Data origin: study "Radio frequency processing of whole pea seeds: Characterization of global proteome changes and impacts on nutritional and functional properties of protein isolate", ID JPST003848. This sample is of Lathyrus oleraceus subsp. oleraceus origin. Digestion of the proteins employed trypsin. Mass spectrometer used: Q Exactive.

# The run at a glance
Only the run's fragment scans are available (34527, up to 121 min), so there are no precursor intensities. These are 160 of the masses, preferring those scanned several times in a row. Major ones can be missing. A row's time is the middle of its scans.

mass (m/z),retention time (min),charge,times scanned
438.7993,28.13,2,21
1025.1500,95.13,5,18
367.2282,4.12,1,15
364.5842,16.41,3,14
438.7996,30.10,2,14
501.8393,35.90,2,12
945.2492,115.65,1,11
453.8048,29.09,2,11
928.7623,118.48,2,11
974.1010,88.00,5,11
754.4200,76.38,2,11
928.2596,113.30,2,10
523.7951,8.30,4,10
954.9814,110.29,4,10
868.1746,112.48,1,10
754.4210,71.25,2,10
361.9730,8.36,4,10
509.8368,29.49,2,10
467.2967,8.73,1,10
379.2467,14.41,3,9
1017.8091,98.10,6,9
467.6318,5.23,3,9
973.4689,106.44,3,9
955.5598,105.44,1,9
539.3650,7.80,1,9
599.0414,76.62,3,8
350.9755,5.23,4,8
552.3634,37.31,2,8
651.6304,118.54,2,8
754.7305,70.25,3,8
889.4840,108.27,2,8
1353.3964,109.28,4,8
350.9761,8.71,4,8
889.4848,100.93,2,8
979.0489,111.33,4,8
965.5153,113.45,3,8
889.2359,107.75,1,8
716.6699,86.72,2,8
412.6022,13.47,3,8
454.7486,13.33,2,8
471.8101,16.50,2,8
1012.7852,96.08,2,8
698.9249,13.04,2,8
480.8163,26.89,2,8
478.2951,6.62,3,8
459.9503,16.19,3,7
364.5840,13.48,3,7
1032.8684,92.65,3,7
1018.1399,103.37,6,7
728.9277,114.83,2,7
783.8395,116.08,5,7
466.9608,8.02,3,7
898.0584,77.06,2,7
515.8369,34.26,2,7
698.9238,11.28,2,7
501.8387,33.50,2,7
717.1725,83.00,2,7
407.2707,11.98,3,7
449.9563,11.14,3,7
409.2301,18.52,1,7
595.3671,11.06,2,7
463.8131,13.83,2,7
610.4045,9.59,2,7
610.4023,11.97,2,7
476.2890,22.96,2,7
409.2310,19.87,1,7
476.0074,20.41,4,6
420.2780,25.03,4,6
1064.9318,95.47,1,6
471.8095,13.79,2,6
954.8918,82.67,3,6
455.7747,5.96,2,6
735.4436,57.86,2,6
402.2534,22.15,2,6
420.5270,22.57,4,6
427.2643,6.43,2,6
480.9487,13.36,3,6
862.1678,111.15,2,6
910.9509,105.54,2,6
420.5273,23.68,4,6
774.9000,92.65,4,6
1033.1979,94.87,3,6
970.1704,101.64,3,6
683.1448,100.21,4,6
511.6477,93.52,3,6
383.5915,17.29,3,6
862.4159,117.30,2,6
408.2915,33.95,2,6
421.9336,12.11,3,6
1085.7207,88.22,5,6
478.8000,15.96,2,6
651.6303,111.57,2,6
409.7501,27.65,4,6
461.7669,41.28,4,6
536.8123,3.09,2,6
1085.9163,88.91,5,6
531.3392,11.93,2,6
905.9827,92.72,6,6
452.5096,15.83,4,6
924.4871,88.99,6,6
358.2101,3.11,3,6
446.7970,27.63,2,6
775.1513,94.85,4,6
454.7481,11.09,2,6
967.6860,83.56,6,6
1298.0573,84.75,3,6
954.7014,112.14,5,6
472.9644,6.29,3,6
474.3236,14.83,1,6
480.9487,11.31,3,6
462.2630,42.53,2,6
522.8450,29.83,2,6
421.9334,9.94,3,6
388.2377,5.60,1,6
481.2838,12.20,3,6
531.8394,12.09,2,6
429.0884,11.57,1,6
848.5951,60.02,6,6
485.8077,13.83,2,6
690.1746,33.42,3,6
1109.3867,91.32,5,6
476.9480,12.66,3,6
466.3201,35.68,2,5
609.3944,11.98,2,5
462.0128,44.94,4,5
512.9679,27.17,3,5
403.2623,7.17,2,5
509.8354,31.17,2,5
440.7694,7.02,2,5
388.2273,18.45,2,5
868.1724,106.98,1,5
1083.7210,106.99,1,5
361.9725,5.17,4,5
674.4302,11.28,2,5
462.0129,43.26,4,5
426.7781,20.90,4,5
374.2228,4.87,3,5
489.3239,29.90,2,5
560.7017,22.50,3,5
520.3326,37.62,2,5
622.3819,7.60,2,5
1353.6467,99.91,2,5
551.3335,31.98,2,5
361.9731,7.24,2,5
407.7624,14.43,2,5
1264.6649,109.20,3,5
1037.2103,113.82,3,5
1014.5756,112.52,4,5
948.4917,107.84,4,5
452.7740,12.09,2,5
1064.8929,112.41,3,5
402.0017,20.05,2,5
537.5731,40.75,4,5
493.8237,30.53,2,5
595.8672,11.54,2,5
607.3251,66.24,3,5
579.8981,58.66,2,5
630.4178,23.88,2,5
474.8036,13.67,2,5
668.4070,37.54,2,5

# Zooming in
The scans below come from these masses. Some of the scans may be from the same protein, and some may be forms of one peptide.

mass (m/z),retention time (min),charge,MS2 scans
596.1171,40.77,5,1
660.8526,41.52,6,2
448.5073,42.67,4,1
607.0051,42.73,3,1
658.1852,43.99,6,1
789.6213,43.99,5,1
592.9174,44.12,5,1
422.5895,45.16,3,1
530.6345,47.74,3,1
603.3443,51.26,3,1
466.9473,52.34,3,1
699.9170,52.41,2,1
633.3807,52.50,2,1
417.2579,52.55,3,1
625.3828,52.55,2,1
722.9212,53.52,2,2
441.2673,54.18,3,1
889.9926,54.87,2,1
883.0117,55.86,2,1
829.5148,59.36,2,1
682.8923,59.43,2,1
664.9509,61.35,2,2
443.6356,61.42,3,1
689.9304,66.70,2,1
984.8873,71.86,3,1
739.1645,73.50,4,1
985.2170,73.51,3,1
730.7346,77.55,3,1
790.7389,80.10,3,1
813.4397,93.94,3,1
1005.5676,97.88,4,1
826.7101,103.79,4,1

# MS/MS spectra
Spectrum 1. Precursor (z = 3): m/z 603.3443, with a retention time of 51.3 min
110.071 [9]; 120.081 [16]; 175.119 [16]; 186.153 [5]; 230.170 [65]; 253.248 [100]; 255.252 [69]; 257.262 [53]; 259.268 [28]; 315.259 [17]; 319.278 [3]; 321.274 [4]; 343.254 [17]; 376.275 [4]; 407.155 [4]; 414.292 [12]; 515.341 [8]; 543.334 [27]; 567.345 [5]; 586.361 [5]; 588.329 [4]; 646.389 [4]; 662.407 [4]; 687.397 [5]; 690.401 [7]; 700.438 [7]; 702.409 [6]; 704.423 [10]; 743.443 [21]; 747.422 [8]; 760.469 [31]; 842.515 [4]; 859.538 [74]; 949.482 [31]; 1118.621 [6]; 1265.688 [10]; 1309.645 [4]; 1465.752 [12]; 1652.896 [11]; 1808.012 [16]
Interpreted peaks: 175.119 y1 | 760.469 y4 | 859.538 y5 | 1118.621 y8 | 1265.688 y9 | 343.254 b1 | 414.292 b2 | 543.334 b3 | 690.401 b4 | 747.422 b5 | 949.482 b7 | 646.389 y3-NH3 | 743.443 y4-NH3 | 842.515 y5-NH3 | 315.259 a1 | 515.341 a3 | 662.407 a4 | 1808.012 precursor | 407.155 internal FGSD | 586.361 internal PMK[TMT6plex] | 120.081 imm. F | 230.170 whole tag
Matches:
#1 [TMT6plex]-IAEFGSDVPMK[TMT6plex]R (prob. 99%)

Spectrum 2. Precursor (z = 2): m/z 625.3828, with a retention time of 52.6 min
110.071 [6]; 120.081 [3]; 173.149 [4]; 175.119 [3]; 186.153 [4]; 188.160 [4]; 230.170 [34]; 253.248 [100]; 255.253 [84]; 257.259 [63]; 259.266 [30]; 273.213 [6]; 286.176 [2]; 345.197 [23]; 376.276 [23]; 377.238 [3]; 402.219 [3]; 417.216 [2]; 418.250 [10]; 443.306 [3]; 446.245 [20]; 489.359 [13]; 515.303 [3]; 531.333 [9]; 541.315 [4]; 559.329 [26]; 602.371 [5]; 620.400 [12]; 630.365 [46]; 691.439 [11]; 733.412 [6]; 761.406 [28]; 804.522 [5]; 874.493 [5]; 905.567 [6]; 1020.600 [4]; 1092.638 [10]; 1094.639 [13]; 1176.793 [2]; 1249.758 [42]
Interpreted peaks: 376.276 y1 | 489.359 y2 | 620.400 y3 | 691.439 y4 | 804.522 y5 | 905.567 y6 | 345.197 b1 | 446.245 b2 | 559.329 b3 | 630.365 b4 | 761.406 b5 | 874.493 b6 | 541.315 b3-H2O | 418.250 a2 | 531.333 a3 | 602.371 a4 | 733.412 a5 | 1249.758 precursor | 286.176 internal TLA | 417.216 internal TLAM | 230.170 whole tag
Matches:
#1 [TMT6plex]-DTLAMIK[TMT6plex] (prob. 99%)

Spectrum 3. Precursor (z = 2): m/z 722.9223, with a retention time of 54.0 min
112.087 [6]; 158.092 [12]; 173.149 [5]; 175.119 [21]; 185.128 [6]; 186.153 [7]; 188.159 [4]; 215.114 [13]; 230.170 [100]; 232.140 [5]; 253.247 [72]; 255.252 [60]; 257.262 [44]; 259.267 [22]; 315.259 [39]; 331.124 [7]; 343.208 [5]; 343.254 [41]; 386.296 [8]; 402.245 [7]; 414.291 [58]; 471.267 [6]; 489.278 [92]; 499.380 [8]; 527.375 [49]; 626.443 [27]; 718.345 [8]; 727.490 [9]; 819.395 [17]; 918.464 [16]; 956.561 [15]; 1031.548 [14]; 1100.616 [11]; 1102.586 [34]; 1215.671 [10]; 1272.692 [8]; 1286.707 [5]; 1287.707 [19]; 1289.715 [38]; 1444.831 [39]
Interpreted peaks: 175.119 y1 | 232.140 y2 | 402.245 y4 | 489.278 y5 | 718.345 y8 | 819.395 y9 | 918.464 y10 | 1031.548 y11 | 1102.586 y12 | 343.254 b1 | 414.291 b2 | 527.375 b3 | 626.443 b4 | 727.490 b5 | 956.561 b8 | 1100.616 b10 | 158.092 y1-NH3 | 215.114 y2-NH3 | 471.267 y5-H2O | 315.259 a1 | 386.296 a2 | 499.380 a3 | 1444.831 precursor | 185.128 internal AL | 331.124 internal TGGD | 112.087 imm. R-NH3 | 230.170 whole tag
Matches:
#1 [TMT6plex]-IALVTGGDSGIGR (prob. 99%)

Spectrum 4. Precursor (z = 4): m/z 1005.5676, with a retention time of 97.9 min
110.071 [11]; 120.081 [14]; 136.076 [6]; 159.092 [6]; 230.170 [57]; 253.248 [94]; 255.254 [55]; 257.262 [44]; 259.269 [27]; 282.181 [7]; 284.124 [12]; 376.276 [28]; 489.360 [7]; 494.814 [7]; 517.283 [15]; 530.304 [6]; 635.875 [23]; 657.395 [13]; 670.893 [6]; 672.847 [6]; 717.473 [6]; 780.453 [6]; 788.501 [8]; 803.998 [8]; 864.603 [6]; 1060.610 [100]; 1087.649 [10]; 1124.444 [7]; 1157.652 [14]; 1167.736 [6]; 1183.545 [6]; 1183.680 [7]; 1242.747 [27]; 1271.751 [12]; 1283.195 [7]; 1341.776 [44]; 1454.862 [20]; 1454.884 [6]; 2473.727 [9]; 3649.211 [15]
Interpreted peaks: 376.276 y1 | 489.360 y2 | 717.473 y4 | 788.501 y5 | 1283.195 y19^2 | 517.283 b3 | 1060.610 b6 | 1157.652 b7 | 635.875 b8^2 | 1341.776 b9 | 1454.862 b10 | 282.181 internal PLA | 284.124 internal PAD | 120.081 imm. F | 230.170 whole tag
Matches:
#1 [+229.1629]-TADAK[+229.1629]DPLAIPADLGFDEDC[+45.9877]K[+229.1629]IVVAEVIK[+229.1629] (prob. 90%)

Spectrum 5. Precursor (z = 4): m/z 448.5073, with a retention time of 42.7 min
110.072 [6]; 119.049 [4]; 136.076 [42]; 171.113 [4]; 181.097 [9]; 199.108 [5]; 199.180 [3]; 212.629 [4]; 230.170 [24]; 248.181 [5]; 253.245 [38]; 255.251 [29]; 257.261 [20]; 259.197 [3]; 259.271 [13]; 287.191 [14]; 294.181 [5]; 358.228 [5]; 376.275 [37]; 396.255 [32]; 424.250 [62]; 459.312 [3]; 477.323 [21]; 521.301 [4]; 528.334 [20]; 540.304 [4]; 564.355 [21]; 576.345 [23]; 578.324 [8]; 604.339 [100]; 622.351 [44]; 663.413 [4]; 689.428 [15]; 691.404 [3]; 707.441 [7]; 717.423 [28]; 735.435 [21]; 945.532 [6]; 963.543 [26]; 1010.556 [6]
Interpreted peaks: 376.275 y1 | 477.323 y2 | 564.355 y3 | 287.191 b1 | 424.250 b2 | 212.629 b2^2 | 521.301 b3 | 622.351 b4 | 735.435 b5 | 963.543 b7 | 459.312 y2-H2O | 604.339 b4-H2O | 717.423 b5-H2O | 945.532 b7-H2O | 259.197 a1 | 396.255 a2 | 707.441 a5 | 171.113 internal PT-CO | 181.097 internal PT-H2O | 199.108 internal PT | 540.304 internal PTLID | 110.072 imm. H | 136.076 imm. Y | 230.170 whole tag
Matches:
#1 [TMT6plex]-GHPTLIDYTSTK[TMT6plex] (prob. 99%)

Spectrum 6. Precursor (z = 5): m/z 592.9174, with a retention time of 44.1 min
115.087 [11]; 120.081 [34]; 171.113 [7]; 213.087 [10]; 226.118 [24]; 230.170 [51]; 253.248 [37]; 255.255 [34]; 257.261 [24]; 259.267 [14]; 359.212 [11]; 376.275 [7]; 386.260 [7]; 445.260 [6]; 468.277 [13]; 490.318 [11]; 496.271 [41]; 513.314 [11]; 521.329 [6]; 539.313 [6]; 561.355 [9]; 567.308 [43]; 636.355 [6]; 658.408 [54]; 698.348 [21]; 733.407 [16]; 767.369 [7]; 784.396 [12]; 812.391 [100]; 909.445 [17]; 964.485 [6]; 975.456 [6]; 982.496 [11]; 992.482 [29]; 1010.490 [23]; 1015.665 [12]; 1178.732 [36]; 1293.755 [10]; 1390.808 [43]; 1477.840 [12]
Interpreted peaks: 376.275 y1 | 490.318 y2 | 561.355 y3 | 658.408 y4 | 1015.665 y5 | 1178.732 y6 | 1293.755 y7 | 1390.808 y8 | 1477.840 y9 | 359.212 b1 | 496.271 b2 | 567.308 b3 | 698.348 b4 | 812.391 b5 | 909.445 b6 | 1010.490 b7 | 992.482 b7-H2O | 468.277 a2 | 539.313 a3 | 784.396 a5 | 982.496 a7 | 213.087 internal PD | 226.118 internal PQ | 521.329 internal YK[TMT6plex] | 636.355 internal DYK[TMT6plex] | 733.407 internal PDYK[TMT6plex] | 120.081 imm. F | 230.170 whole tag
Matches:
#1 [TMT6plex]-EHAMNPTPQFTSPDYK[TMT6plex]PANK[TMT6plex] (prob. 99%)

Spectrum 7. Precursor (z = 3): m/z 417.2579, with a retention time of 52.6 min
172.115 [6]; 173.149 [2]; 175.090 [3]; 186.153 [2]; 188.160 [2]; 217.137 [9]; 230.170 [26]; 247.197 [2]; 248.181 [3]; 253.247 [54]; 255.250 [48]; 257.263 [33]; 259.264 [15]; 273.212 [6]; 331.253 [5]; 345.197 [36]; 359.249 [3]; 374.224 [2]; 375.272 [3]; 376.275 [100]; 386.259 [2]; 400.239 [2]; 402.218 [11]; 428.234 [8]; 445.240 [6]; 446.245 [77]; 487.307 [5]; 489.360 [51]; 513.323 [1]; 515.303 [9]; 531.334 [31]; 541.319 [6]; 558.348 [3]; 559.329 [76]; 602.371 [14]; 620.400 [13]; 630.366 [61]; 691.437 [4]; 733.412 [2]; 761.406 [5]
Same neutral mass as scan 2, at another charge and at about the same time. Shared peaks include that scan's b2, b3, b4, b5, y1, y2, y3 and y4.
Interpreted peaks: 376.275 y1 | 489.360 y2 | 620.400 y3 | 691.437 y4 | 345.197 b1 | 446.245 b2 | 559.329 b3 | 630.366 b4 | 761.406 b5 | 359.249 y1-NH3 | 428.234 b2-H2O | 541.319 b3-H2O | 531.334 a3 | 602.371 a4 | 733.412 a5 | 230.170 whole tag
Matches:
#1 [TMT6plex]-DTLAMIK[TMT6plex] (prob. 99%)

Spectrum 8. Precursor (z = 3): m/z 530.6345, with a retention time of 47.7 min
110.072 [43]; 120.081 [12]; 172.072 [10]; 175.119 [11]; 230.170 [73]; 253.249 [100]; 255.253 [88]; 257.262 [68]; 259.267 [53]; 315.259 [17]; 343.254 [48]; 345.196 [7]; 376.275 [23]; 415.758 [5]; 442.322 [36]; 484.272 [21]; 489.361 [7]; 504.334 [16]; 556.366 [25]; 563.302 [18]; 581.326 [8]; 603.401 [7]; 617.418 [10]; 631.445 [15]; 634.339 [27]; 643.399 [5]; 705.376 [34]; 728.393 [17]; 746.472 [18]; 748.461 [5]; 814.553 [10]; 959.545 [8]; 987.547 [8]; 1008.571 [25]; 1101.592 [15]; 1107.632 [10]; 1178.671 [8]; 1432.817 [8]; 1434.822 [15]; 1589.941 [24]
Interpreted peaks: 376.275 y1 | 504.334 y3 | 617.418 y4 | 748.461 y5 | 345.196 b1 | 563.302 b3 | 634.339 b4 | 705.376 b5 | 110.072 imm. H | 120.081 imm. F | 230.170 whole tag
Matches:
#1 [TMT6plex]-DFAAAHMIGAK[TMT6plex] (prob. 99%)
Probably mixed in: [TMT6plex]-IVNSQGNAVFDDK[TMT6plex]VR (4+), giving 175.119 y1 | 442.322 b2 | 556.366 b3 | 631.445 y3 | 643.399 b4 | 746.472 y4 | 1008.571 y6 | 1107.632 y7 | 1178.671 y8

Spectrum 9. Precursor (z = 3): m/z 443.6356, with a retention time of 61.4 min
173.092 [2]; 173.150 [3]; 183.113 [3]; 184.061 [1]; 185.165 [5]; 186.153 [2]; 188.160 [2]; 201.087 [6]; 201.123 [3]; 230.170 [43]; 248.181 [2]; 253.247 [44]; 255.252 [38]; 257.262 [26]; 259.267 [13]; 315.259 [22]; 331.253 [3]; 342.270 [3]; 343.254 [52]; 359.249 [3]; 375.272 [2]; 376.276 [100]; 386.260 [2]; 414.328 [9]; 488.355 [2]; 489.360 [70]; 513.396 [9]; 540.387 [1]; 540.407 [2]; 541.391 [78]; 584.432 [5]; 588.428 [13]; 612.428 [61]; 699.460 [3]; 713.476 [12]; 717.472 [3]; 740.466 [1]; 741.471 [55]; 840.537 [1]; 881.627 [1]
Compared with scan 4, this peptide measures about 2690.36 Da lighter. Shared peaks include that scan's y1, y2 and y4.
Interpreted peaks: 376.276 y1 | 489.360 y2 | 588.428 y3 | 717.472 y4 | 343.254 b1 | 541.391 b3 | 612.428 b4 | 741.471 b5 | 840.537 b6 | 359.249 y1-NH3 | 699.460 y4-H2O | 315.259 a1 | 414.328 a2 | 513.396 a3 | 584.432 a4 | 713.476 a5 | 173.092 internal AE-CO | 201.087 internal AE | 230.170 whole tag
Matches:
#1 [TMT6plex]-IVVAEVIK[TMT6plex] (prob. 99%)

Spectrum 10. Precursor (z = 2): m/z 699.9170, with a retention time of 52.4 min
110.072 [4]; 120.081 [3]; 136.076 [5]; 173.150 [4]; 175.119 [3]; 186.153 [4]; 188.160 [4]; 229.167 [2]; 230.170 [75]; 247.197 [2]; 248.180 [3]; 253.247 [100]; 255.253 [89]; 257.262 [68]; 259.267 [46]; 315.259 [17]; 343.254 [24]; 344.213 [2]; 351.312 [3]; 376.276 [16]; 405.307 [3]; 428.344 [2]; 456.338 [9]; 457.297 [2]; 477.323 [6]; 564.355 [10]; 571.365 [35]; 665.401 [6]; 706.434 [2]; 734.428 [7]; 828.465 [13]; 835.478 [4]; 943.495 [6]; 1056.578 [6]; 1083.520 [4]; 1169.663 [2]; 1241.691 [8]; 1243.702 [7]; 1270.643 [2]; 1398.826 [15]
Interpreted peaks: 376.276 y1 | 477.323 y2 | 564.355 y3 | 665.401 y4 | 828.465 y5 | 943.495 y6 | 1056.578 y7 | 343.254 b1 | 456.338 b2 | 571.365 b3 | 734.428 b4 | 835.478 b5 | 315.259 a1 | 428.344 a2 | 706.434 a4 | 1398.826 precursor | 136.076 imm. Y | 230.170 whole tag
Matches:
#1 [TMT6plex]-LLDYTSTK[TMT6plex] (prob. 50%)
#2 [TMT6plex]-LIDYTSTK[TMT6plex] (prob. 50%)
Leucine and isoleucine cannot be told apart here.

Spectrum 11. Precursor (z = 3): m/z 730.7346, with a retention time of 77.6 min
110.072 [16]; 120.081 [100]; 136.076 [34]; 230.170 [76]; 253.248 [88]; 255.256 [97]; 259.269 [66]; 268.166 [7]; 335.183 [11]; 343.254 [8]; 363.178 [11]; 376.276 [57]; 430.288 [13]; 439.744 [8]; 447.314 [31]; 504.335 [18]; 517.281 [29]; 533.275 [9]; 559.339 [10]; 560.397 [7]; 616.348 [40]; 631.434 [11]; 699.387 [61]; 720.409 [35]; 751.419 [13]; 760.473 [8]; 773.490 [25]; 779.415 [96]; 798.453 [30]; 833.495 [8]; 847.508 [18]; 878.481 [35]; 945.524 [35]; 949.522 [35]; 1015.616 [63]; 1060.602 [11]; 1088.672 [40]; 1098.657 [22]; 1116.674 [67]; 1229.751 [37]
Interpreted peaks: 376.276 y1 | 504.335 y2 | 720.409 y4 | 833.495 y5 | 517.281 b3 | 616.348 b4 | 779.415 b5 | 878.481 b6 | 949.522 b7 | 751.419 a5 | 120.081 imm. F | 136.076 imm. Y | 230.170 whole tag
Matches:
#1 [TMT6plex]-TGEVYVAFFNLSEQK[TMT6plex] (prob. 99%)
Probably mixed in: [TMT6plex]-K[TMT6plex]GELETLISEAIAK[TMT6plex] (3+), giving 447.314 y2 | 560.397 y3 | 631.434 y4 | 760.473 y5 | 773.490 b3 | 847.508 y6 | 1015.616 b5 | 1229.751 b7

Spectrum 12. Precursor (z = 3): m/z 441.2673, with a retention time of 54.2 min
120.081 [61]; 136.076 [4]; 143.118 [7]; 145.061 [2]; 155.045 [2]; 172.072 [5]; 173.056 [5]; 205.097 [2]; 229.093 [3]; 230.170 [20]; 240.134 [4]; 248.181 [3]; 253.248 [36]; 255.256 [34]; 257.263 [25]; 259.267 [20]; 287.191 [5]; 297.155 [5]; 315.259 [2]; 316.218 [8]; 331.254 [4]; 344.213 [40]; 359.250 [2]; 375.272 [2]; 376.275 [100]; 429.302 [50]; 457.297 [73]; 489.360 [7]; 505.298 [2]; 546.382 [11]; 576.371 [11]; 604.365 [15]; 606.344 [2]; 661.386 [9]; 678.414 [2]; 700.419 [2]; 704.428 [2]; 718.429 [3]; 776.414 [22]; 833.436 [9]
Interpreted peaks: 376.275 y1 | 489.360 y2 | 546.382 y3 | 718.429 y5 | 287.191 b1 | 344.213 b2 | 457.297 b3 | 604.365 b4 | 661.386 b5 | 776.414 b6 | 833.436 b7 | 359.250 y1-NH3 | 700.419 y5-H2O | 316.218 a2 | 429.302 a3 | 576.371 a4 | 145.061 internal GD-CO | 173.056 internal GD | 205.097 internal FG | 120.081 imm. F | 230.170 whole tag
Matches:
#1 [TMT6plex]-GGLFGDGIK[TMT6plex] (prob. 98%)

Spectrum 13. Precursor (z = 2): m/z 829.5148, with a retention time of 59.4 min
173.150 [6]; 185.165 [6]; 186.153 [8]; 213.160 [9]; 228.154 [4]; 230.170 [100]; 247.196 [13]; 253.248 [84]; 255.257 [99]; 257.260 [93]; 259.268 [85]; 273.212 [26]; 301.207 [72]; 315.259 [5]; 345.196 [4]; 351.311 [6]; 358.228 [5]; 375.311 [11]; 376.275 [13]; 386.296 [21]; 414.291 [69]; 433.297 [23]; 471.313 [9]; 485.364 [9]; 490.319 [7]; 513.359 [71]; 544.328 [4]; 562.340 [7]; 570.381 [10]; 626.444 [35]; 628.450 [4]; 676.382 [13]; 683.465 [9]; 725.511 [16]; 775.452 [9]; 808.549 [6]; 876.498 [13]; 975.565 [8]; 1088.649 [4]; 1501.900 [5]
Interpreted peaks: none made
Matches: no peptide assigned

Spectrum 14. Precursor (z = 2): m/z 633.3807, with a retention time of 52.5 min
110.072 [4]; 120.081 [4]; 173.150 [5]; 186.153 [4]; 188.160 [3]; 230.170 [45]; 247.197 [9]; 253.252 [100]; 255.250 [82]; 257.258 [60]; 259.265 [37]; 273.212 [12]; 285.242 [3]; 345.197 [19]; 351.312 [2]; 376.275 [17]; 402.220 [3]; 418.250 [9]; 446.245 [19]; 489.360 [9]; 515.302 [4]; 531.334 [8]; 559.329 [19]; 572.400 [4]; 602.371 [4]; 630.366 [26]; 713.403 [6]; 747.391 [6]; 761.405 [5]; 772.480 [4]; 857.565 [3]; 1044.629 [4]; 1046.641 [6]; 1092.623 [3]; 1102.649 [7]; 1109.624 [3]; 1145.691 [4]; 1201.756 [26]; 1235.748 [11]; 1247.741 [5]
Against scan 7, the neutral mass is about 15.99 Da heavier. Recurring here: that scan's b1, b2, b3, b4, y1 and y2.
Interpreted peaks: 376.275 y1 | 489.360 y2 | 345.197 b1 | 446.245 b2 | 559.329 b3 | 630.366 b4 | 572.400 y3-CH4SO | 857.565 y6-CH4SO | 713.403 b5-CH4SO | 418.250 a2 | 531.334 a3 | 602.371 a4 | 230.170 whole tag
Matches:
#1 [TMT6plex]-DTLAM[Oxidation]IK[TMT6plex] (prob. 99%)

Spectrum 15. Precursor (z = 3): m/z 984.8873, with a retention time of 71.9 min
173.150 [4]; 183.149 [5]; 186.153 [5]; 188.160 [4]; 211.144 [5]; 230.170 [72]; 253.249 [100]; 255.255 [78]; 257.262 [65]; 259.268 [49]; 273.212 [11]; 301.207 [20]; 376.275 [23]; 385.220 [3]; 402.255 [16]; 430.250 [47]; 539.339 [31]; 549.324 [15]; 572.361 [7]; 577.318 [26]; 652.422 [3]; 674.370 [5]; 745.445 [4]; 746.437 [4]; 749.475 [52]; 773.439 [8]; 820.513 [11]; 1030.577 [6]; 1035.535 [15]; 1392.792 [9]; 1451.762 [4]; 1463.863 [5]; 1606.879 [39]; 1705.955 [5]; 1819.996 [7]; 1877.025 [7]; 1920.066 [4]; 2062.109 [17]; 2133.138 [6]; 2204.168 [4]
Interpreted peaks: 376.275 y1 | 539.339 y2 | 652.422 y3 | 749.475 y4 | 820.513 y5 | 301.207 b1 | 430.250 b2 | 577.318 b3 | 674.370 b4 | 773.439 b5 | 1035.535 b7 | 1392.792 b8 | 746.437 b9^2 | 1606.879 b10 | 1705.955 b11 | 1819.996 b12 | 1877.025 b13 | 2062.109 b15 | 2133.138 b16 | 2204.168 b17 | 273.212 a1 | 402.255 a2 | 549.324 a3 | 745.445 a5 | 183.149 internal PI-CO | 211.144 internal PI | 572.361 internal DK[TMT6plex]V | 230.170 whole tag
Matches:
#1 [TMT6plex]-AEFPVFDK[TMT6plex]VDVNGANAAPIYK[TMT6plex] (prob. 99%)

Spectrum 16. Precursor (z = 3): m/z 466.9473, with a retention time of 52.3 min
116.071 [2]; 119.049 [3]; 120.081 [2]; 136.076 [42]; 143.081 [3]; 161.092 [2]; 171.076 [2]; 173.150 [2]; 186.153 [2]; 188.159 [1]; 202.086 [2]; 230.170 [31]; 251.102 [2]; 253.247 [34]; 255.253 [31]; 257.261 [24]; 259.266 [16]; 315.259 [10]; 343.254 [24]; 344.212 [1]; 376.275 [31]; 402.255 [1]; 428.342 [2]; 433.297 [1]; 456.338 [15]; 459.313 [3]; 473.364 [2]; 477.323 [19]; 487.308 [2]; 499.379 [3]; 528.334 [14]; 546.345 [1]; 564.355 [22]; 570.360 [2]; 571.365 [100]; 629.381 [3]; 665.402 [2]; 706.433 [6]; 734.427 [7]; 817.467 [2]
Interpreted peaks: 376.275 y1 | 477.323 y2 | 564.355 y3 | 665.402 y4 | 343.254 b1 | 456.338 b2 | 571.365 b3 | 734.427 b4 | 459.313 y2-H2O | 546.345 y3-H2O | 817.467 b5-H2O | 315.259 a1 | 428.342 a2 | 706.433 a4 | 136.076 imm. Y | 230.170 whole tag
Matches:
#1 [TMT6plex]-LLDYTSTK[TMT6plex] (prob. 50%)
#2 [TMT6plex]-LIDYTSTK[TMT6plex] (prob. 50%)
Leucine and isoleucine cannot be told apart here.

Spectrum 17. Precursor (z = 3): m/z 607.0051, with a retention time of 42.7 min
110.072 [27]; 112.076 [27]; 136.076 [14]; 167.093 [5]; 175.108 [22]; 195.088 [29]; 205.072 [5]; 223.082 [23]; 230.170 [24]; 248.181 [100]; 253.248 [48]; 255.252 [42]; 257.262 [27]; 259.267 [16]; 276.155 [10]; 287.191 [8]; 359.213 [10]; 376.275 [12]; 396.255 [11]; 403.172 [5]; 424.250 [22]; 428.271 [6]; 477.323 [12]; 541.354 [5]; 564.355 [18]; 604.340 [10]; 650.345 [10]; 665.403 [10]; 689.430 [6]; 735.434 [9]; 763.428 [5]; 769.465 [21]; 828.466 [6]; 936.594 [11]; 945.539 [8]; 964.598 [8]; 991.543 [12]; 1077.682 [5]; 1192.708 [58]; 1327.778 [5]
Compared with scan 5, this peptide measures about 27.99 Da heavier. Recurring here: that scan's b1, b2, y1, y2 and y3. Shifted by that mass: scan 5's b4 to 650.345, b5 to 763.428, b7 to 991.543.
Interpreted peaks: 376.275 y1 | 477.323 y2 | 564.355 y3 | 665.403 y4 | 828.466 y5 | 287.191 b1 | 424.250 b2 | 650.345 b4 | 763.428 b5 | 991.543 b7 | 396.255 a2 | 735.434 a5 | 110.072 imm. H | 136.076 imm. Y | 230.170 whole tag
Matches:
#1 [TMT6plex]-GHPT[Formyl]LIDYTSTK[TMT6plex] (prob. 85%)
#2 another sequence or form (prob. 15%)

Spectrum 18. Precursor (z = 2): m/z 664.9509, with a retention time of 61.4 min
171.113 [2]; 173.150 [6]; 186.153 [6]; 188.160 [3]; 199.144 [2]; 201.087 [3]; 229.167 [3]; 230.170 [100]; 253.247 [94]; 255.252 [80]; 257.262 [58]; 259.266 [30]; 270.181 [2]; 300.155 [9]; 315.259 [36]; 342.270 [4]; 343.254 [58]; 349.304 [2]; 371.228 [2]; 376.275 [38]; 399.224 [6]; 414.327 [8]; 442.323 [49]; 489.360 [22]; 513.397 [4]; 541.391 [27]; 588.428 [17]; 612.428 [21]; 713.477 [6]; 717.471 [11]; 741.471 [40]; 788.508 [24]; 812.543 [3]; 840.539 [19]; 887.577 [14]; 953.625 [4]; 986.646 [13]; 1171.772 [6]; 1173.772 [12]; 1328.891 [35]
The same neutral mass as scan 9, in a different charge state and at about the same time. Recurring here: scan 9's b3, b4, b5, b6, y1, y2, y3 and y4.
Interpreted peaks: 376.275 y1 | 489.360 y2 | 588.428 y3 | 717.471 y4 | 788.508 y5 | 887.577 y6 | 986.646 y7 | 343.254 b1 | 442.323 b2 | 541.391 b3 | 612.428 b4 | 741.471 b5 | 840.539 b6 | 953.625 b7 | 315.259 a1 | 414.327 a2 | 513.397 a3 | 713.477 a5 | 812.543 a6 | 1328.891 precursor | 171.113 internal VA | 199.144 internal VV | 201.087 internal AE | 270.181 internal VVA | 300.155 internal VAE | 399.224 internal VVAE | 230.170 whole tag
Matches:
#1 [TMT6plex]-IVVAEVIK[TMT6plex] (prob. 99%)

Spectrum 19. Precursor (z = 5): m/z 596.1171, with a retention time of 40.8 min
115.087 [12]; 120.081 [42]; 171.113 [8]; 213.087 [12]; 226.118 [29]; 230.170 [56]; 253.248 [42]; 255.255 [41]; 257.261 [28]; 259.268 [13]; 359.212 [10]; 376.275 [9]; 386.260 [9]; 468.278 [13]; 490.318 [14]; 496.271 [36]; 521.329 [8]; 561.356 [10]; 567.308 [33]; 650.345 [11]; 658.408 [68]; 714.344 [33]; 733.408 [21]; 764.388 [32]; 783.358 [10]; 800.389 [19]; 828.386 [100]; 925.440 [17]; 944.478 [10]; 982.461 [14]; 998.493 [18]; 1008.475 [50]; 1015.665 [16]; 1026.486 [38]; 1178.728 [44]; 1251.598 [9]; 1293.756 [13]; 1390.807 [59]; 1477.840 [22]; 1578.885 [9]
Relative to scan 6, the neutral mass is about 16.00 Da heavier. Recurring here: that scan's y2, y3, y4, y5, y6, y7, y8 and y9. Shifted by that mass: scan 6's b4 to 714.344, b5 to 828.386, b6 to 925.440, b7 to 1026.486.
Interpreted peaks: 376.275 y1 | 490.318 y2 | 561.356 y3 | 658.408 y4 | 1015.665 y5 | 1178.728 y6 | 1293.756 y7 | 1390.807 y8 | 1477.840 y9 | 1578.885 y10 | 359.212 b1 | 496.271 b2 | 567.308 b3 | 714.344 b4 | 828.386 b5 | 925.440 b6 | 1026.486 b7 | 1251.598 b9 | 650.345 b4-CH4SO | 764.388 b5-CH4SO | 1008.475 b7-H2O | 468.278 a2 | 800.389 a5 | 998.493 a7 | 213.087 internal PD | 226.118 internal PQ | 521.329 internal YK[TMT6plex] | 733.408 internal PDYK[TMT6plex] | 120.081 imm. F | 230.170 whole tag
Matches:
#1 [TMT6plex]-EHAM[Oxidation]NPTPQFTSPDYK[TMT6plex]PANK[TMT6plex] (prob. 99%)

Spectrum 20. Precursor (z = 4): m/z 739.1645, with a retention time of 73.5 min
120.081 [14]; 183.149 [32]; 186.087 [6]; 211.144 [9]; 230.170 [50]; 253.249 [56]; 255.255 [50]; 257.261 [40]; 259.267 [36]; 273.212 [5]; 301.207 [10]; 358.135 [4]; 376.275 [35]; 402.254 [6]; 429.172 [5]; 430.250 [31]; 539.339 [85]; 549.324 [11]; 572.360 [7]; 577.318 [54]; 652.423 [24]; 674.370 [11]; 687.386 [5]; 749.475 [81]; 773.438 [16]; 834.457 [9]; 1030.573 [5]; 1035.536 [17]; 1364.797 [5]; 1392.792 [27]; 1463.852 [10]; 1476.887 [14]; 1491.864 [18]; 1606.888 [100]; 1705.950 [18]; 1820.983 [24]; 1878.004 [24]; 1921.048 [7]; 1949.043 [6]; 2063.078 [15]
Relative to scan 15, the neutral mass is about 0.99 Da heavier. The peaks in common include that scan's b7, b8, b10, b11, y1, y2, y3 and y4. Shifted by that mass: that scan's b12 to 1820.983, b13 to 1878.004, b15 to 2063.078.
Interpreted peaks: 376.275 y1 | 539.339 y2 | 652.423 y3 | 749.475 y4 | 301.207 b1 | 430.250 b2 | 577.318 b3 | 674.370 b4 | 773.438 b5 | 1035.536 b7 | 1392.792 b8 | 1491.864 b9 | 1606.888 b10 | 1705.950 b11 | 1820.983 b12 | 1878.004 b13 | 1949.043 b14 | 2063.078 b15 | 273.212 a1 | 402.254 a2 | 549.324 a3 | 1364.797 a8 | 1921.048 a14 | 183.149 internal PI-CO | 186.087 internal AN | 211.144 internal PI | 358.135 internal N[Deamidated]GAN | 572.360 internal DK[TMT6plex]V | 687.386 internal DK[TMT6plex]VD | 120.081 imm. F | 230.170 whole tag
Matches:
#1 [TMT6plex]-AEFPVFDK[TMT6plex]VDVN[Deamidated]GANAAPIYK[TMT6plex] (prob. 90%)

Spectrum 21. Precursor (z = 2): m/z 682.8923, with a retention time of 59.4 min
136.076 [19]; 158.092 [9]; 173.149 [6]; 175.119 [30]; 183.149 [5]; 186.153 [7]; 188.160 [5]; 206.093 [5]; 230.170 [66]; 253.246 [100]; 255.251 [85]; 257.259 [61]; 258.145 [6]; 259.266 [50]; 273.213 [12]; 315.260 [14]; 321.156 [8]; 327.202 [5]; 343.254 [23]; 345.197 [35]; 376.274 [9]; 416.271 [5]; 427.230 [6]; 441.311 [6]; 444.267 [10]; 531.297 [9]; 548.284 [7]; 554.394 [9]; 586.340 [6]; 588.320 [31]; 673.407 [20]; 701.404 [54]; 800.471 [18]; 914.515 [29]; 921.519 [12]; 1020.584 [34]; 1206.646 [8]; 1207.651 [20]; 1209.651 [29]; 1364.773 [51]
Interpreted peaks: 175.119 y1 | 921.519 y8 | 1020.584 y9 | 345.197 b1 | 444.267 b2 | 531.297 b3 | 588.320 b4 | 701.404 b5 | 800.471 b6 | 914.515 b7 | 158.092 y1-NH3 | 321.156 y2-NH3 | 548.284 y4-NH3 | 416.271 a2 | 673.407 a5 | 1364.773 precursor | 258.145 internal SGL | 327.202 internal LVN | 136.076 imm. Y | 230.170 whole tag
Matches:
#1 [TMT6plex]-DVSGLVNLYR (prob. 99%)

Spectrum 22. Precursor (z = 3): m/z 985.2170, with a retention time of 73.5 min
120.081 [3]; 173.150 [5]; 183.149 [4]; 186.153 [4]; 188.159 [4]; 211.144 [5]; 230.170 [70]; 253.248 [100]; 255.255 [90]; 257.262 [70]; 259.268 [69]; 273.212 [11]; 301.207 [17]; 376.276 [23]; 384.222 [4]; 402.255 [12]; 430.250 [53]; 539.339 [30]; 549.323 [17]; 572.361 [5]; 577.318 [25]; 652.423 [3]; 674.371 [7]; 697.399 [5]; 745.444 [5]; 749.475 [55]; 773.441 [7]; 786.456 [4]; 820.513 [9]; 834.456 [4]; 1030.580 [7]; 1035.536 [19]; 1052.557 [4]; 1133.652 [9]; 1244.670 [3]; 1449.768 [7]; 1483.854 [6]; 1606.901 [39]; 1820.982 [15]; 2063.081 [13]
The same neutral mass as scan 20, in a different charge state and at about the same time. Recurring here: that scan's b7, b10, b12, b15, y1, y2, y3 and y4.
Interpreted peaks: 376.276 y1 | 539.339 y2 | 652.423 y3 | 749.475 y4 | 820.513 y5 | 1133.652 y9 | 301.207 b1 | 430.250 b2 | 577.318 b3 | 674.371 b4 | 773.441 b5 | 1035.536 b7 | 1606.901 b10 | 1820.982 b12 | 2063.081 b15 | 273.212 a1 | 402.255 a2 | 549.323 a3 | 745.444 a5 | 183.149 internal PI-CO | 211.144 internal PI | 572.361 internal DK[TMT6plex]V | 120.081 imm. F | 230.170 whole tag
Matches:
#1 [TMT6plex]-AEFPVFDK[TMT6plex]VDVN[Deamidated]GANAAPIYK[TMT6plex] (prob. 95%)

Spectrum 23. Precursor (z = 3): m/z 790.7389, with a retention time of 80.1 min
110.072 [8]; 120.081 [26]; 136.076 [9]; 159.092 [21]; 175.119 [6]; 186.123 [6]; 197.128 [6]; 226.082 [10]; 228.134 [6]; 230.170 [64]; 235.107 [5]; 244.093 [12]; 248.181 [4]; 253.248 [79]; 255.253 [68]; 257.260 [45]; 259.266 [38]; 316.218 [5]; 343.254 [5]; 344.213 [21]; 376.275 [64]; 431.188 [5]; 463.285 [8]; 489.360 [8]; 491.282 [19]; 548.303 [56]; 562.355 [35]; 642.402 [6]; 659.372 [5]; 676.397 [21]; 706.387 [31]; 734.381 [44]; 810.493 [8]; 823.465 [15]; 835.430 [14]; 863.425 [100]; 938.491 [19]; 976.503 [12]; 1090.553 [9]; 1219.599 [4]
Interpreted peaks: 376.275 y1 | 562.355 y2 | 676.397 y3 | 823.465 y4 | 938.491 y5 | 344.213 b1 | 491.282 b2 | 548.303 b3 | 734.381 b4 | 863.425 b5 | 976.503 b6 | 1090.553 b7 | 1219.599 b8 | 659.372 y3-NH3 | 316.218 a1 | 463.285 a2 | 706.387 a4 | 835.430 a5 | 226.082 internal NE-H2O | 228.134 internal LN | 244.093 internal NE | 120.081 imm. F | 159.092 imm. W | 230.170 whole tag
Matches:
#1 [TMT6plex]-NFGWELNENVDFNWK[TMT6plex] (prob. 99%)

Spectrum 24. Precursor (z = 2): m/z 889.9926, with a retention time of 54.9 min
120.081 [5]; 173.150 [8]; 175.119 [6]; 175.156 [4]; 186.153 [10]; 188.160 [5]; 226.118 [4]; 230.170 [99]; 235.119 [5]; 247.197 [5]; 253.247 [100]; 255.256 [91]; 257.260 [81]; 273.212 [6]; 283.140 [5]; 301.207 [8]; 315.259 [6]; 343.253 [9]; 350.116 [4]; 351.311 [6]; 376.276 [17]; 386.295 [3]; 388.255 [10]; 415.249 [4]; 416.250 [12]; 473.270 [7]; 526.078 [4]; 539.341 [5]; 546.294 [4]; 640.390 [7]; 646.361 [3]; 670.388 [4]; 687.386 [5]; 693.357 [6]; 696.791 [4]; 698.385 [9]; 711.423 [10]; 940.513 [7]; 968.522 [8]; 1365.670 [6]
Interpreted peaks: 376.276 y1 | 539.341 y2 | 640.390 y3 | 711.423 y4 | 968.522 y6 | 416.250 b1 | 473.270 b2 | 698.385 b4 | 940.513 b6 | 388.255 a1 | 670.388 a4 | 230.170 whole tag
Matches:
#1 [TMT6plex]-WGPQLEQATYK[TMT6plex] (prob. 99%)

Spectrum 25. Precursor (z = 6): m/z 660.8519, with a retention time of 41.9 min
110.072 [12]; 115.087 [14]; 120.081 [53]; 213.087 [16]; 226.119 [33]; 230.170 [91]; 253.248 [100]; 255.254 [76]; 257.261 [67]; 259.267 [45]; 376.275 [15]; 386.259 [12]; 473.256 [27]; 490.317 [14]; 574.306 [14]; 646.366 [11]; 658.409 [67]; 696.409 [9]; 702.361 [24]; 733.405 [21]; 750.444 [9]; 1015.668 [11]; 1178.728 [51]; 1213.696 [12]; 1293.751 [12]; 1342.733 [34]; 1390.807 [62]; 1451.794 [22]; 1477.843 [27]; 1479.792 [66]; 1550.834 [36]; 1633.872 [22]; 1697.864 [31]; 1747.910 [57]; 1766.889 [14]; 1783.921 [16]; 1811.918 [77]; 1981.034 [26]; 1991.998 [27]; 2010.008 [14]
Relative to scan 19, this peptide measures about 983.52 Da heavier. The peaks in common include scan 19's y1, y2, y4, y5, y6, y7, y8 and y9. Moved by the same mass: scan 19's b1 to 1342.733 (b8 here), b2 to 1479.792 (b9 here), b3 to 1550.834 (b10 here), b4 to 1697.864 (b11 here), b5 to 1811.918 (b12 here).
Interpreted peaks: 376.275 y1 | 490.317 y2 | 658.409 y4 | 1015.668 y5 | 1178.728 y6 | 1293.751 y7 | 1390.807 y8 | 1477.843 y9 | 473.256 b2 | 574.306 b3 | 702.361 b4 | 1213.696 b7 | 1342.733 b8 | 1479.792 b9 | 1550.834 b10 | 1697.864 b11 | 1811.918 b12 | 2010.008 b14 | 1633.872 b11-CH4SO | 1747.910 b12-CH4SO | 1991.998 b14-H2O | 1451.794 a9 | 1783.921 a12 | 213.087 internal PD | 226.119 internal QP | 733.405 internal PDYK[TMT6plex] | 110.072 imm. H | 120.081 imm. F | 230.170 whole tag
Matches:
#1 [TMT6plex]-QDTQPGK[TMT6plex]EHAM[Oxidation]NPTPQFTSPDYK[TMT6plex]PANK[TMT6plex] (prob. 99%)

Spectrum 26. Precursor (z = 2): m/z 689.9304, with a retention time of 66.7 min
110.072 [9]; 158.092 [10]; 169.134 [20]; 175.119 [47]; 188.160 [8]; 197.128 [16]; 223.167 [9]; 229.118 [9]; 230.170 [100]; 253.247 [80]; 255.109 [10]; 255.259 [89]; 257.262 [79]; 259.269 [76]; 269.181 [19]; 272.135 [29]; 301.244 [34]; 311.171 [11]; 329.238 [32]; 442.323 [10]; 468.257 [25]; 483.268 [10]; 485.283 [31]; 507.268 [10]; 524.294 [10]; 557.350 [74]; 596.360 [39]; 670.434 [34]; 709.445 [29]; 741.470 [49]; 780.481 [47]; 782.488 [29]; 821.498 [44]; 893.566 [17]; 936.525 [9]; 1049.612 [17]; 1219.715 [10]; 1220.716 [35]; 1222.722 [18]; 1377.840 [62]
Interpreted peaks: none made
Matches: unknown

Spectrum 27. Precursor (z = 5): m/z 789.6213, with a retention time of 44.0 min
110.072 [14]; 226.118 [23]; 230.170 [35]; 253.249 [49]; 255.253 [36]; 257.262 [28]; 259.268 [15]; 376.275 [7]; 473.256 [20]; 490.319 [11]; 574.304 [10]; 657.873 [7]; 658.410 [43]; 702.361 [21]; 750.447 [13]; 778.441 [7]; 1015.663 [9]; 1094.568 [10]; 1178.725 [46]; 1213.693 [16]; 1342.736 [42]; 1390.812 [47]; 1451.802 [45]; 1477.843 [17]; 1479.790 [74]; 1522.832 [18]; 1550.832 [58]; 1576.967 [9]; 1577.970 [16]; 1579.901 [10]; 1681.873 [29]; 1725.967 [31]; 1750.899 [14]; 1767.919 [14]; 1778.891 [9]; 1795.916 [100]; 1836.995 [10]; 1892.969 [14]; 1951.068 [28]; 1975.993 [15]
Against scan 25, the neutral mass is about 16.00 Da lighter. The peaks in common include scan 25's b10, y1, y2, y4, y5, y6, y8 and y9. Moved by the same mass: that scan's b11 to 1681.873, b12 to 1795.916.
Interpreted peaks: 376.275 y1 | 490.319 y2 | 658.410 y4 | 1015.663 y5 | 1178.725 y6 | 1390.812 y8 | 1477.843 y9 | 1725.967 y11 | 1951.068 y13 | 473.256 b2 | 574.304 b3 | 702.361 b4 | 1213.693 b7 | 1342.736 b8 | 1479.790 b9 | 1550.832 b10 | 1681.873 b11 | 1795.916 b12 | 1892.969 b13 | 1836.995 y12-NH3 | 1778.891 b12-NH3 | 1975.993 b14-H2O | 1451.802 a9 | 1522.832 a10 | 1767.919 a12 | 226.118 internal QP | 778.441 internal PGK[TMT6plex]EH | 110.072 imm. H | 230.170 whole tag
Matches:
#1 [TMT6plex]-QDTQPGK[TMT6plex]EHAMNPTPQFTSPDYK[TMT6plex]PANK[TMT6plex] (prob. 99%)

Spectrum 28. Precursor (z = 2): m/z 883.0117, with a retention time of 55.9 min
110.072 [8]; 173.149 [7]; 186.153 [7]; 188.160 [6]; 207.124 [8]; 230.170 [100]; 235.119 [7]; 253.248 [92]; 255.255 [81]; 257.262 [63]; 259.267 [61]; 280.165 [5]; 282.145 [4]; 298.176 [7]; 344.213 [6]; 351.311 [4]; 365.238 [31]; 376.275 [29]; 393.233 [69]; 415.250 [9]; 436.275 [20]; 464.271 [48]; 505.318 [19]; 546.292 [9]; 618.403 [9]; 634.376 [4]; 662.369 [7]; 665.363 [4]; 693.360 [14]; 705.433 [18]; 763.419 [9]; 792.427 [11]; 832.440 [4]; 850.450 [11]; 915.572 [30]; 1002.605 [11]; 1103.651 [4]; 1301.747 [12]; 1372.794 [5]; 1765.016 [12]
Interpreted peaks: 376.275 y1 | 505.318 y2 | 618.403 y3 | 705.433 y4 | 915.572 y6 | 1002.605 y7 | 1103.651 y8 | 1301.747 y10 | 1372.794 y11 | 393.233 b1 | 464.271 b2 | 662.369 b4 | 763.419 b5 | 850.450 b6 | 832.440 b6-H2O | 365.238 a1 | 436.275 a2 | 634.376 a4 | 1765.016 precursor | 280.165 internal SPL-H2O | 298.176 internal SPL | 230.170 whole tag
Matches:
#1 [TMT6plex]-YAPTTSPLSIEK[TMT6plex] (prob. 99%)

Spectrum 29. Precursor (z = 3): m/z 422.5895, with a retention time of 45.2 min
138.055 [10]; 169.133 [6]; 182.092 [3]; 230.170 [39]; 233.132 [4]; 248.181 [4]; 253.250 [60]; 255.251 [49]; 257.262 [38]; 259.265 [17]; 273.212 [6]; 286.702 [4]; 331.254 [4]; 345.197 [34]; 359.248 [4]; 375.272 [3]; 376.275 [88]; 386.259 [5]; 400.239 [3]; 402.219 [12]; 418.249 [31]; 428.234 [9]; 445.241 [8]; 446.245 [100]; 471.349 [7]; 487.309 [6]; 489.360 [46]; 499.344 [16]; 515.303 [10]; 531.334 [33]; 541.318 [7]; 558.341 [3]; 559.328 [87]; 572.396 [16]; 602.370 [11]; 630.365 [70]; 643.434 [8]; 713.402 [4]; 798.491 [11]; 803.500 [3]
Same neutral mass as scan 14, at another charge, but 7 min earlier. Shared peaks include scan 14's b1, b2, b3, b4, y1 and y2.
Interpreted peaks: 376.275 y1 | 489.360 y2 | 345.197 b1 | 446.245 b2 | 559.328 b3 | 630.365 b4 | 359.248 y1-NH3 | 471.349 y2-H2O | 572.396 y3-CH4SO | 643.434 y4-CH4SO | 428.234 b2-H2O | 541.318 b3-H2O | 713.402 b5-CH4SO | 418.249 a2 | 531.334 a3 | 602.370 a4 | 230.170 whole tag
Matches:
#1 [TMT6plex]-DTLAM[Oxidation]IK[TMT6plex] (prob. 99%)

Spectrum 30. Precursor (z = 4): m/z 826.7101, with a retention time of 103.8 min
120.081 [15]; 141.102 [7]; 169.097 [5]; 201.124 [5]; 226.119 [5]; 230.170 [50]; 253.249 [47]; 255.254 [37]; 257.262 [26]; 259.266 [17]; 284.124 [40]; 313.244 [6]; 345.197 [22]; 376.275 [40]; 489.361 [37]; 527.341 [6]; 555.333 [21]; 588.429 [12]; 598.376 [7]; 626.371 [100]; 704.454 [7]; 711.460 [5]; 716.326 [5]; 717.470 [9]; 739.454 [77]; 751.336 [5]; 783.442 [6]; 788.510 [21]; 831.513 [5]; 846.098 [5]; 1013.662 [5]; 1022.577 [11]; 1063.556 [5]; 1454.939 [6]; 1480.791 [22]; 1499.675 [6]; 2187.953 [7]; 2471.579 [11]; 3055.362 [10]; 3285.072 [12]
Against scan 4, the neutral mass is about 715.43 Da lighter. The peaks in common include that scan's y1, y2, y4 and y5.
Interpreted peaks: 376.275 y1 | 489.361 y2 | 588.429 y3 | 717.470 y4 | 788.510 y5 | 345.197 b1 | 555.333 b3 | 626.371 b4 | 739.454 b5 | 1022.577 b8 | 527.341 a3 | 598.376 a4 | 711.460 a5 | 141.102 internal PA-CO | 169.097 internal PA | 284.124 internal PAD | 751.336 internal EDC[+45.9877]K[+229.1629] | 120.081 imm. F | 230.170 whole tag
Matches:
#1 [+229.1629]-DPLAIPADLGFDEDC[+45.9877]K[+229.1629]IVVAEVIK[+229.1629] (prob. 90%)

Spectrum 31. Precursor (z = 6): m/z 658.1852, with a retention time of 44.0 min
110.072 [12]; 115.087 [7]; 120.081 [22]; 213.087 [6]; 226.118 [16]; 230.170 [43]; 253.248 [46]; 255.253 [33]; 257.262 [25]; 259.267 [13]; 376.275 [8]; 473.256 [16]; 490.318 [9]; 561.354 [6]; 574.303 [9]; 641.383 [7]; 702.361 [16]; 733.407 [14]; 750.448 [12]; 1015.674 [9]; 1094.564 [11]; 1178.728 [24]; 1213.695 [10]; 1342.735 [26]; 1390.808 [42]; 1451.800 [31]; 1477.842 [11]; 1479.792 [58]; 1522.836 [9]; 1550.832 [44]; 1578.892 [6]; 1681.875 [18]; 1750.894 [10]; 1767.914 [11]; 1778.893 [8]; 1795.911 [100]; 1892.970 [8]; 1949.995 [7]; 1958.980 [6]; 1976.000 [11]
The same neutral mass as scan 27, at another charge and at about the same time. Recurring here: scan 27's b12, b13, y1, y2, y5, y6, y8 and y9.
Interpreted peaks: 376.275 y1 | 490.318 y2 | 561.354 y3 | 1015.674 y5 | 1178.728 y6 | 1390.808 y8 | 1477.842 y9 | 1578.892 y10 | 473.256 b2 | 574.303 b3 | 702.361 b4 | 1213.695 b7 | 1342.735 b8 | 1479.792 b9 | 1550.832 b10 | 1681.875 b11 | 1795.911 b12 | 1892.970 b13 | 641.383 y4-NH3 | 1778.893 b12-NH3 | 1976.000 b14-H2O | 1451.800 a9 | 1522.836 a10 | 1767.914 a12 | 213.087 internal PD | 226.118 internal QP | 733.407 internal PDYK[TMT6plex] | 110.072 imm. H | 120.081 imm. F | 230.170 whole tag
Matches:
#1 [TMT6plex]-QDTQPGK[TMT6plex]EHAMNPTPQFTSPDYK[TMT6plex]PANK[TMT6plex] (prob. 99%)

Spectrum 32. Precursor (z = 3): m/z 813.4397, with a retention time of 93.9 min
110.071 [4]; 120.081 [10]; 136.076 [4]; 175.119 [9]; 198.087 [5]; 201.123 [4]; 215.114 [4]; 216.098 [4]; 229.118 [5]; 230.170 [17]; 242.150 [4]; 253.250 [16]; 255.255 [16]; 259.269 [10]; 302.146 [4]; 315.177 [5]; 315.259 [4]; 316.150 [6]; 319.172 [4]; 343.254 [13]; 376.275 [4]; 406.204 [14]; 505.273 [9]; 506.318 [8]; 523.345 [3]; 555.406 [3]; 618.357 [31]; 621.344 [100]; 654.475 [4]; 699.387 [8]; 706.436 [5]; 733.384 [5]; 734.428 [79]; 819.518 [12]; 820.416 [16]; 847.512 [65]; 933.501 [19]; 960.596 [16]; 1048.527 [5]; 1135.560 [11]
Interpreted peaks: 175.119 y1 | 319.172 y3 | 406.204 y4 | 505.273 y5 | 618.357 y6 | 733.384 y7 | 820.416 y8 | 933.501 y9 | 1048.527 y10 | 1135.560 y11 | 343.254 b1 | 506.318 b2 | 621.344 b3 | 734.428 b4 | 847.512 b5 | 960.596 b6 | 215.114 y2-NH3 | 302.146 y3-NH3 | 315.259 a1 | 706.436 a4 | 819.518 a5 | 198.087 internal NT-H2O | 201.123 internal LS | 216.098 internal NT | 229.118 internal DL | 242.150 internal LQ | 316.150 internal SDL | 136.076 imm. Y | 230.170 whole tag
Matches:
#1 [TMT6plex]-LYDLLLQNTSDLSDLVSSGR (prob. 99%)

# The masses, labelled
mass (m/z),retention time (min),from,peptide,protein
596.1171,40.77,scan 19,[TMT6plex]-EHAM[Oxidation]NPTPQFTSPDYK[TMT6plex]PANK[TMT6plex],NADPH-dependent aldehyde reductase 1 (A0A9D4XPH4)
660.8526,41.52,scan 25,[TMT6plex]-QDTQPGK[TMT6plex]EHAM[Oxidation]NPTPQFTSPDYK[TMT6plex]PANK[TMT6plex],NADPH-dependent aldehyde reductase 1 (A0A9D4XPH4)
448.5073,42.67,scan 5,[TMT6plex]-GHPTLIDYTSTK[TMT6plex],NADPH-dependent aldehyde reductase 1 (A0A9D4XPH4)
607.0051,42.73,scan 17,[TMT6plex]-GHPT[Formyl]LIDYTSTK[TMT6plex],NADPH-dependent aldehyde reductase 1 (A0A9D4XPH4)
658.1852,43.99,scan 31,[TMT6plex]-QDTQPGK[TMT6plex]EHAMNPTPQFTSPDYK[TMT6plex]PANK[TMT6plex],NADPH-dependent aldehyde reductase 1 (A0A9D4XPH4)
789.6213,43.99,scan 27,[TMT6plex]-QDTQPGK[TMT6plex]EHAMNPTPQFTSPDYK[TMT6plex]PANK[TMT6plex],NADPH-dependent aldehyde reductase 1 (A0A9D4XPH4)
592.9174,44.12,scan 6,[TMT6plex]-EHAMNPTPQFTSPDYK[TMT6plex]PANK[TMT6plex],NADPH-dependent aldehyde reductase 1 (A0A9D4XPH4)
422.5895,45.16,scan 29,[TMT6plex]-DTLAM[Oxidation]IK[TMT6plex],NADPH-dependent aldehyde reductase 1 (A0A9D4XPH4)
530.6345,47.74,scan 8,[TMT6plex]-DFAAAHMIGAK[TMT6plex],Alpha-galactosidase (A0A9D4WSZ9)
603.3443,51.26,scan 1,[TMT6plex]-IAEFGSDVPMK[TMT6plex]R,NADPH-dependent aldehyde reductase 1 (A0A9D4XPH4)
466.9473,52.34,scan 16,[TMT6plex]-LLDYTSTK[TMT6plex] (I or L uncertain),NADPH-dependent aldehyde reductase 1 (A0A9D4XPH4)
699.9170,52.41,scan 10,[TMT6plex]-LLDYTSTK[TMT6plex] (I or L uncertain),NADPH-dependent aldehyde reductase 1 (A0A9D4XPH4)
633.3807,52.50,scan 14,[TMT6plex]-DTLAM[Oxidation]IK[TMT6plex],NADPH-dependent aldehyde reductase 1 (A0A9D4XPH4)
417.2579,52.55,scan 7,[TMT6plex]-DTLAMIK[TMT6plex],NADPH-dependent aldehyde reductase 1 (A0A9D4XPH4)
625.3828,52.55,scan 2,[TMT6plex]-DTLAMIK[TMT6plex],NADPH-dependent aldehyde reductase 1 (A0A9D4XPH4)
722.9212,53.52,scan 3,[TMT6plex]-IALVTGGDSGIGR,NADPH-dependent aldehyde reductase 1 (A0A9D4XPH4)
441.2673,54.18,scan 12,[TMT6plex]-GGLFGDGIK[TMT6plex],Glutathione peroxidase (A0A9D4ZU59)
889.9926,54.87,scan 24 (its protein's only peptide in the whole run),[TMT6plex]-WGPQLEQATYK[TMT6plex],FVE (rests on one peptide)
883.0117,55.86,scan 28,[TMT6plex]-YAPTTSPLSIEK[TMT6plex],Glutathione peroxidase (A0A9D4ZU59)
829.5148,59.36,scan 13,unassigned,-
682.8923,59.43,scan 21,[TMT6plex]-DVSGLVNLYR,Alpha-galactosidase (A0A9D4WSZ9)
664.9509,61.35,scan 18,[TMT6plex]-IVVAEVIK[TMT6plex],NADPH-dependent aldehyde reductase 1 (A0A9D4XPH4)
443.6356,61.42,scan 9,[TMT6plex]-IVVAEVIK[TMT6plex],NADPH-dependent aldehyde reductase 1 (A0A9D4XPH4)
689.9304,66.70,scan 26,unassigned,-
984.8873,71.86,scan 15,[TMT6plex]-AEFPVFDK[TMT6plex]VDVNGANAAPIYK[TMT6plex],Glutathione peroxidase (A0A9D4ZU59)
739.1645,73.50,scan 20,[TMT6plex]-AEFPVFDK[TMT6plex]VDVN[Deamidated]GANAAPIYK[TMT6plex],Glutathione peroxidase (A0A9D4ZU59)
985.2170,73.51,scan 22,[TMT6plex]-AEFPVFDK[TMT6plex]VDVN[Deamidated]GANAAPIYK[TMT6plex],Glutathione peroxidase (A0A9D4ZU59)
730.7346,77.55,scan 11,[TMT6plex]-TGEVYVAFFNLSEQK[TMT6plex],Alpha-galactosidase (A0A9D4WSZ9)
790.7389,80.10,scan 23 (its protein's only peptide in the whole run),[TMT6plex]-NFGWELNENVDFNWK[TMT6plex],"Glutathione reductase, cytosolic (Q43621) (rests on one peptide)"
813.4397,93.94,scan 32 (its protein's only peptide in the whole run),[TMT6plex]-LYDLLLQNTSDLSDLVSSGR,Signal recognition particle subunit SRP68 (A0A9D4VHR4) (rests on one peptide)
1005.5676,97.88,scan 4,[+229.1629]-TADAK[+229.1629]DPLAIPADLGFDEDC[+45.9877]K[+229.1629]IVVAEVIK[+229.1629],NADPH-dependent aldehyde reductase 1 (A0A9D4XPH4)
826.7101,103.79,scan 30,[+229.1629]-DPLAIPADLGFDEDC[+45.9877]K[+229.1629]IVVAEVIK[+229.1629],NADPH-dependent aldehyde reductase 1 (A0A9D4XPH4)

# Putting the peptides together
- Scans 1, 2, 3, 4, 5, 6, 7, 9, 10, 14, 16, 17, 18, 19, 25, 27, 29, 30 and 31: 10 peptides of NADPH-dependent aldehyde reductase 1 (KIW84_030484, A0A9D4XPH4). These scans cover residues 13-39, 44-56, 84-90, 94-122, 190-201 and 244-255 of its 293 residues.
- Scans 8, 11 and 21: 3 peptides of Alpha-galactosidase (KIW84_052758, A0A9D4WSZ9). These scans cover residues 263-272, 293-303 and 567-581 of its 644 residues.
- Scans 12, 15, 20, 22 and 28: 3 peptides of Glutathione peroxidase (KIW84_070882, A0A9D4ZU59). These scans cover residues 164-184, 191-199 and 217-228 of its 236 residues.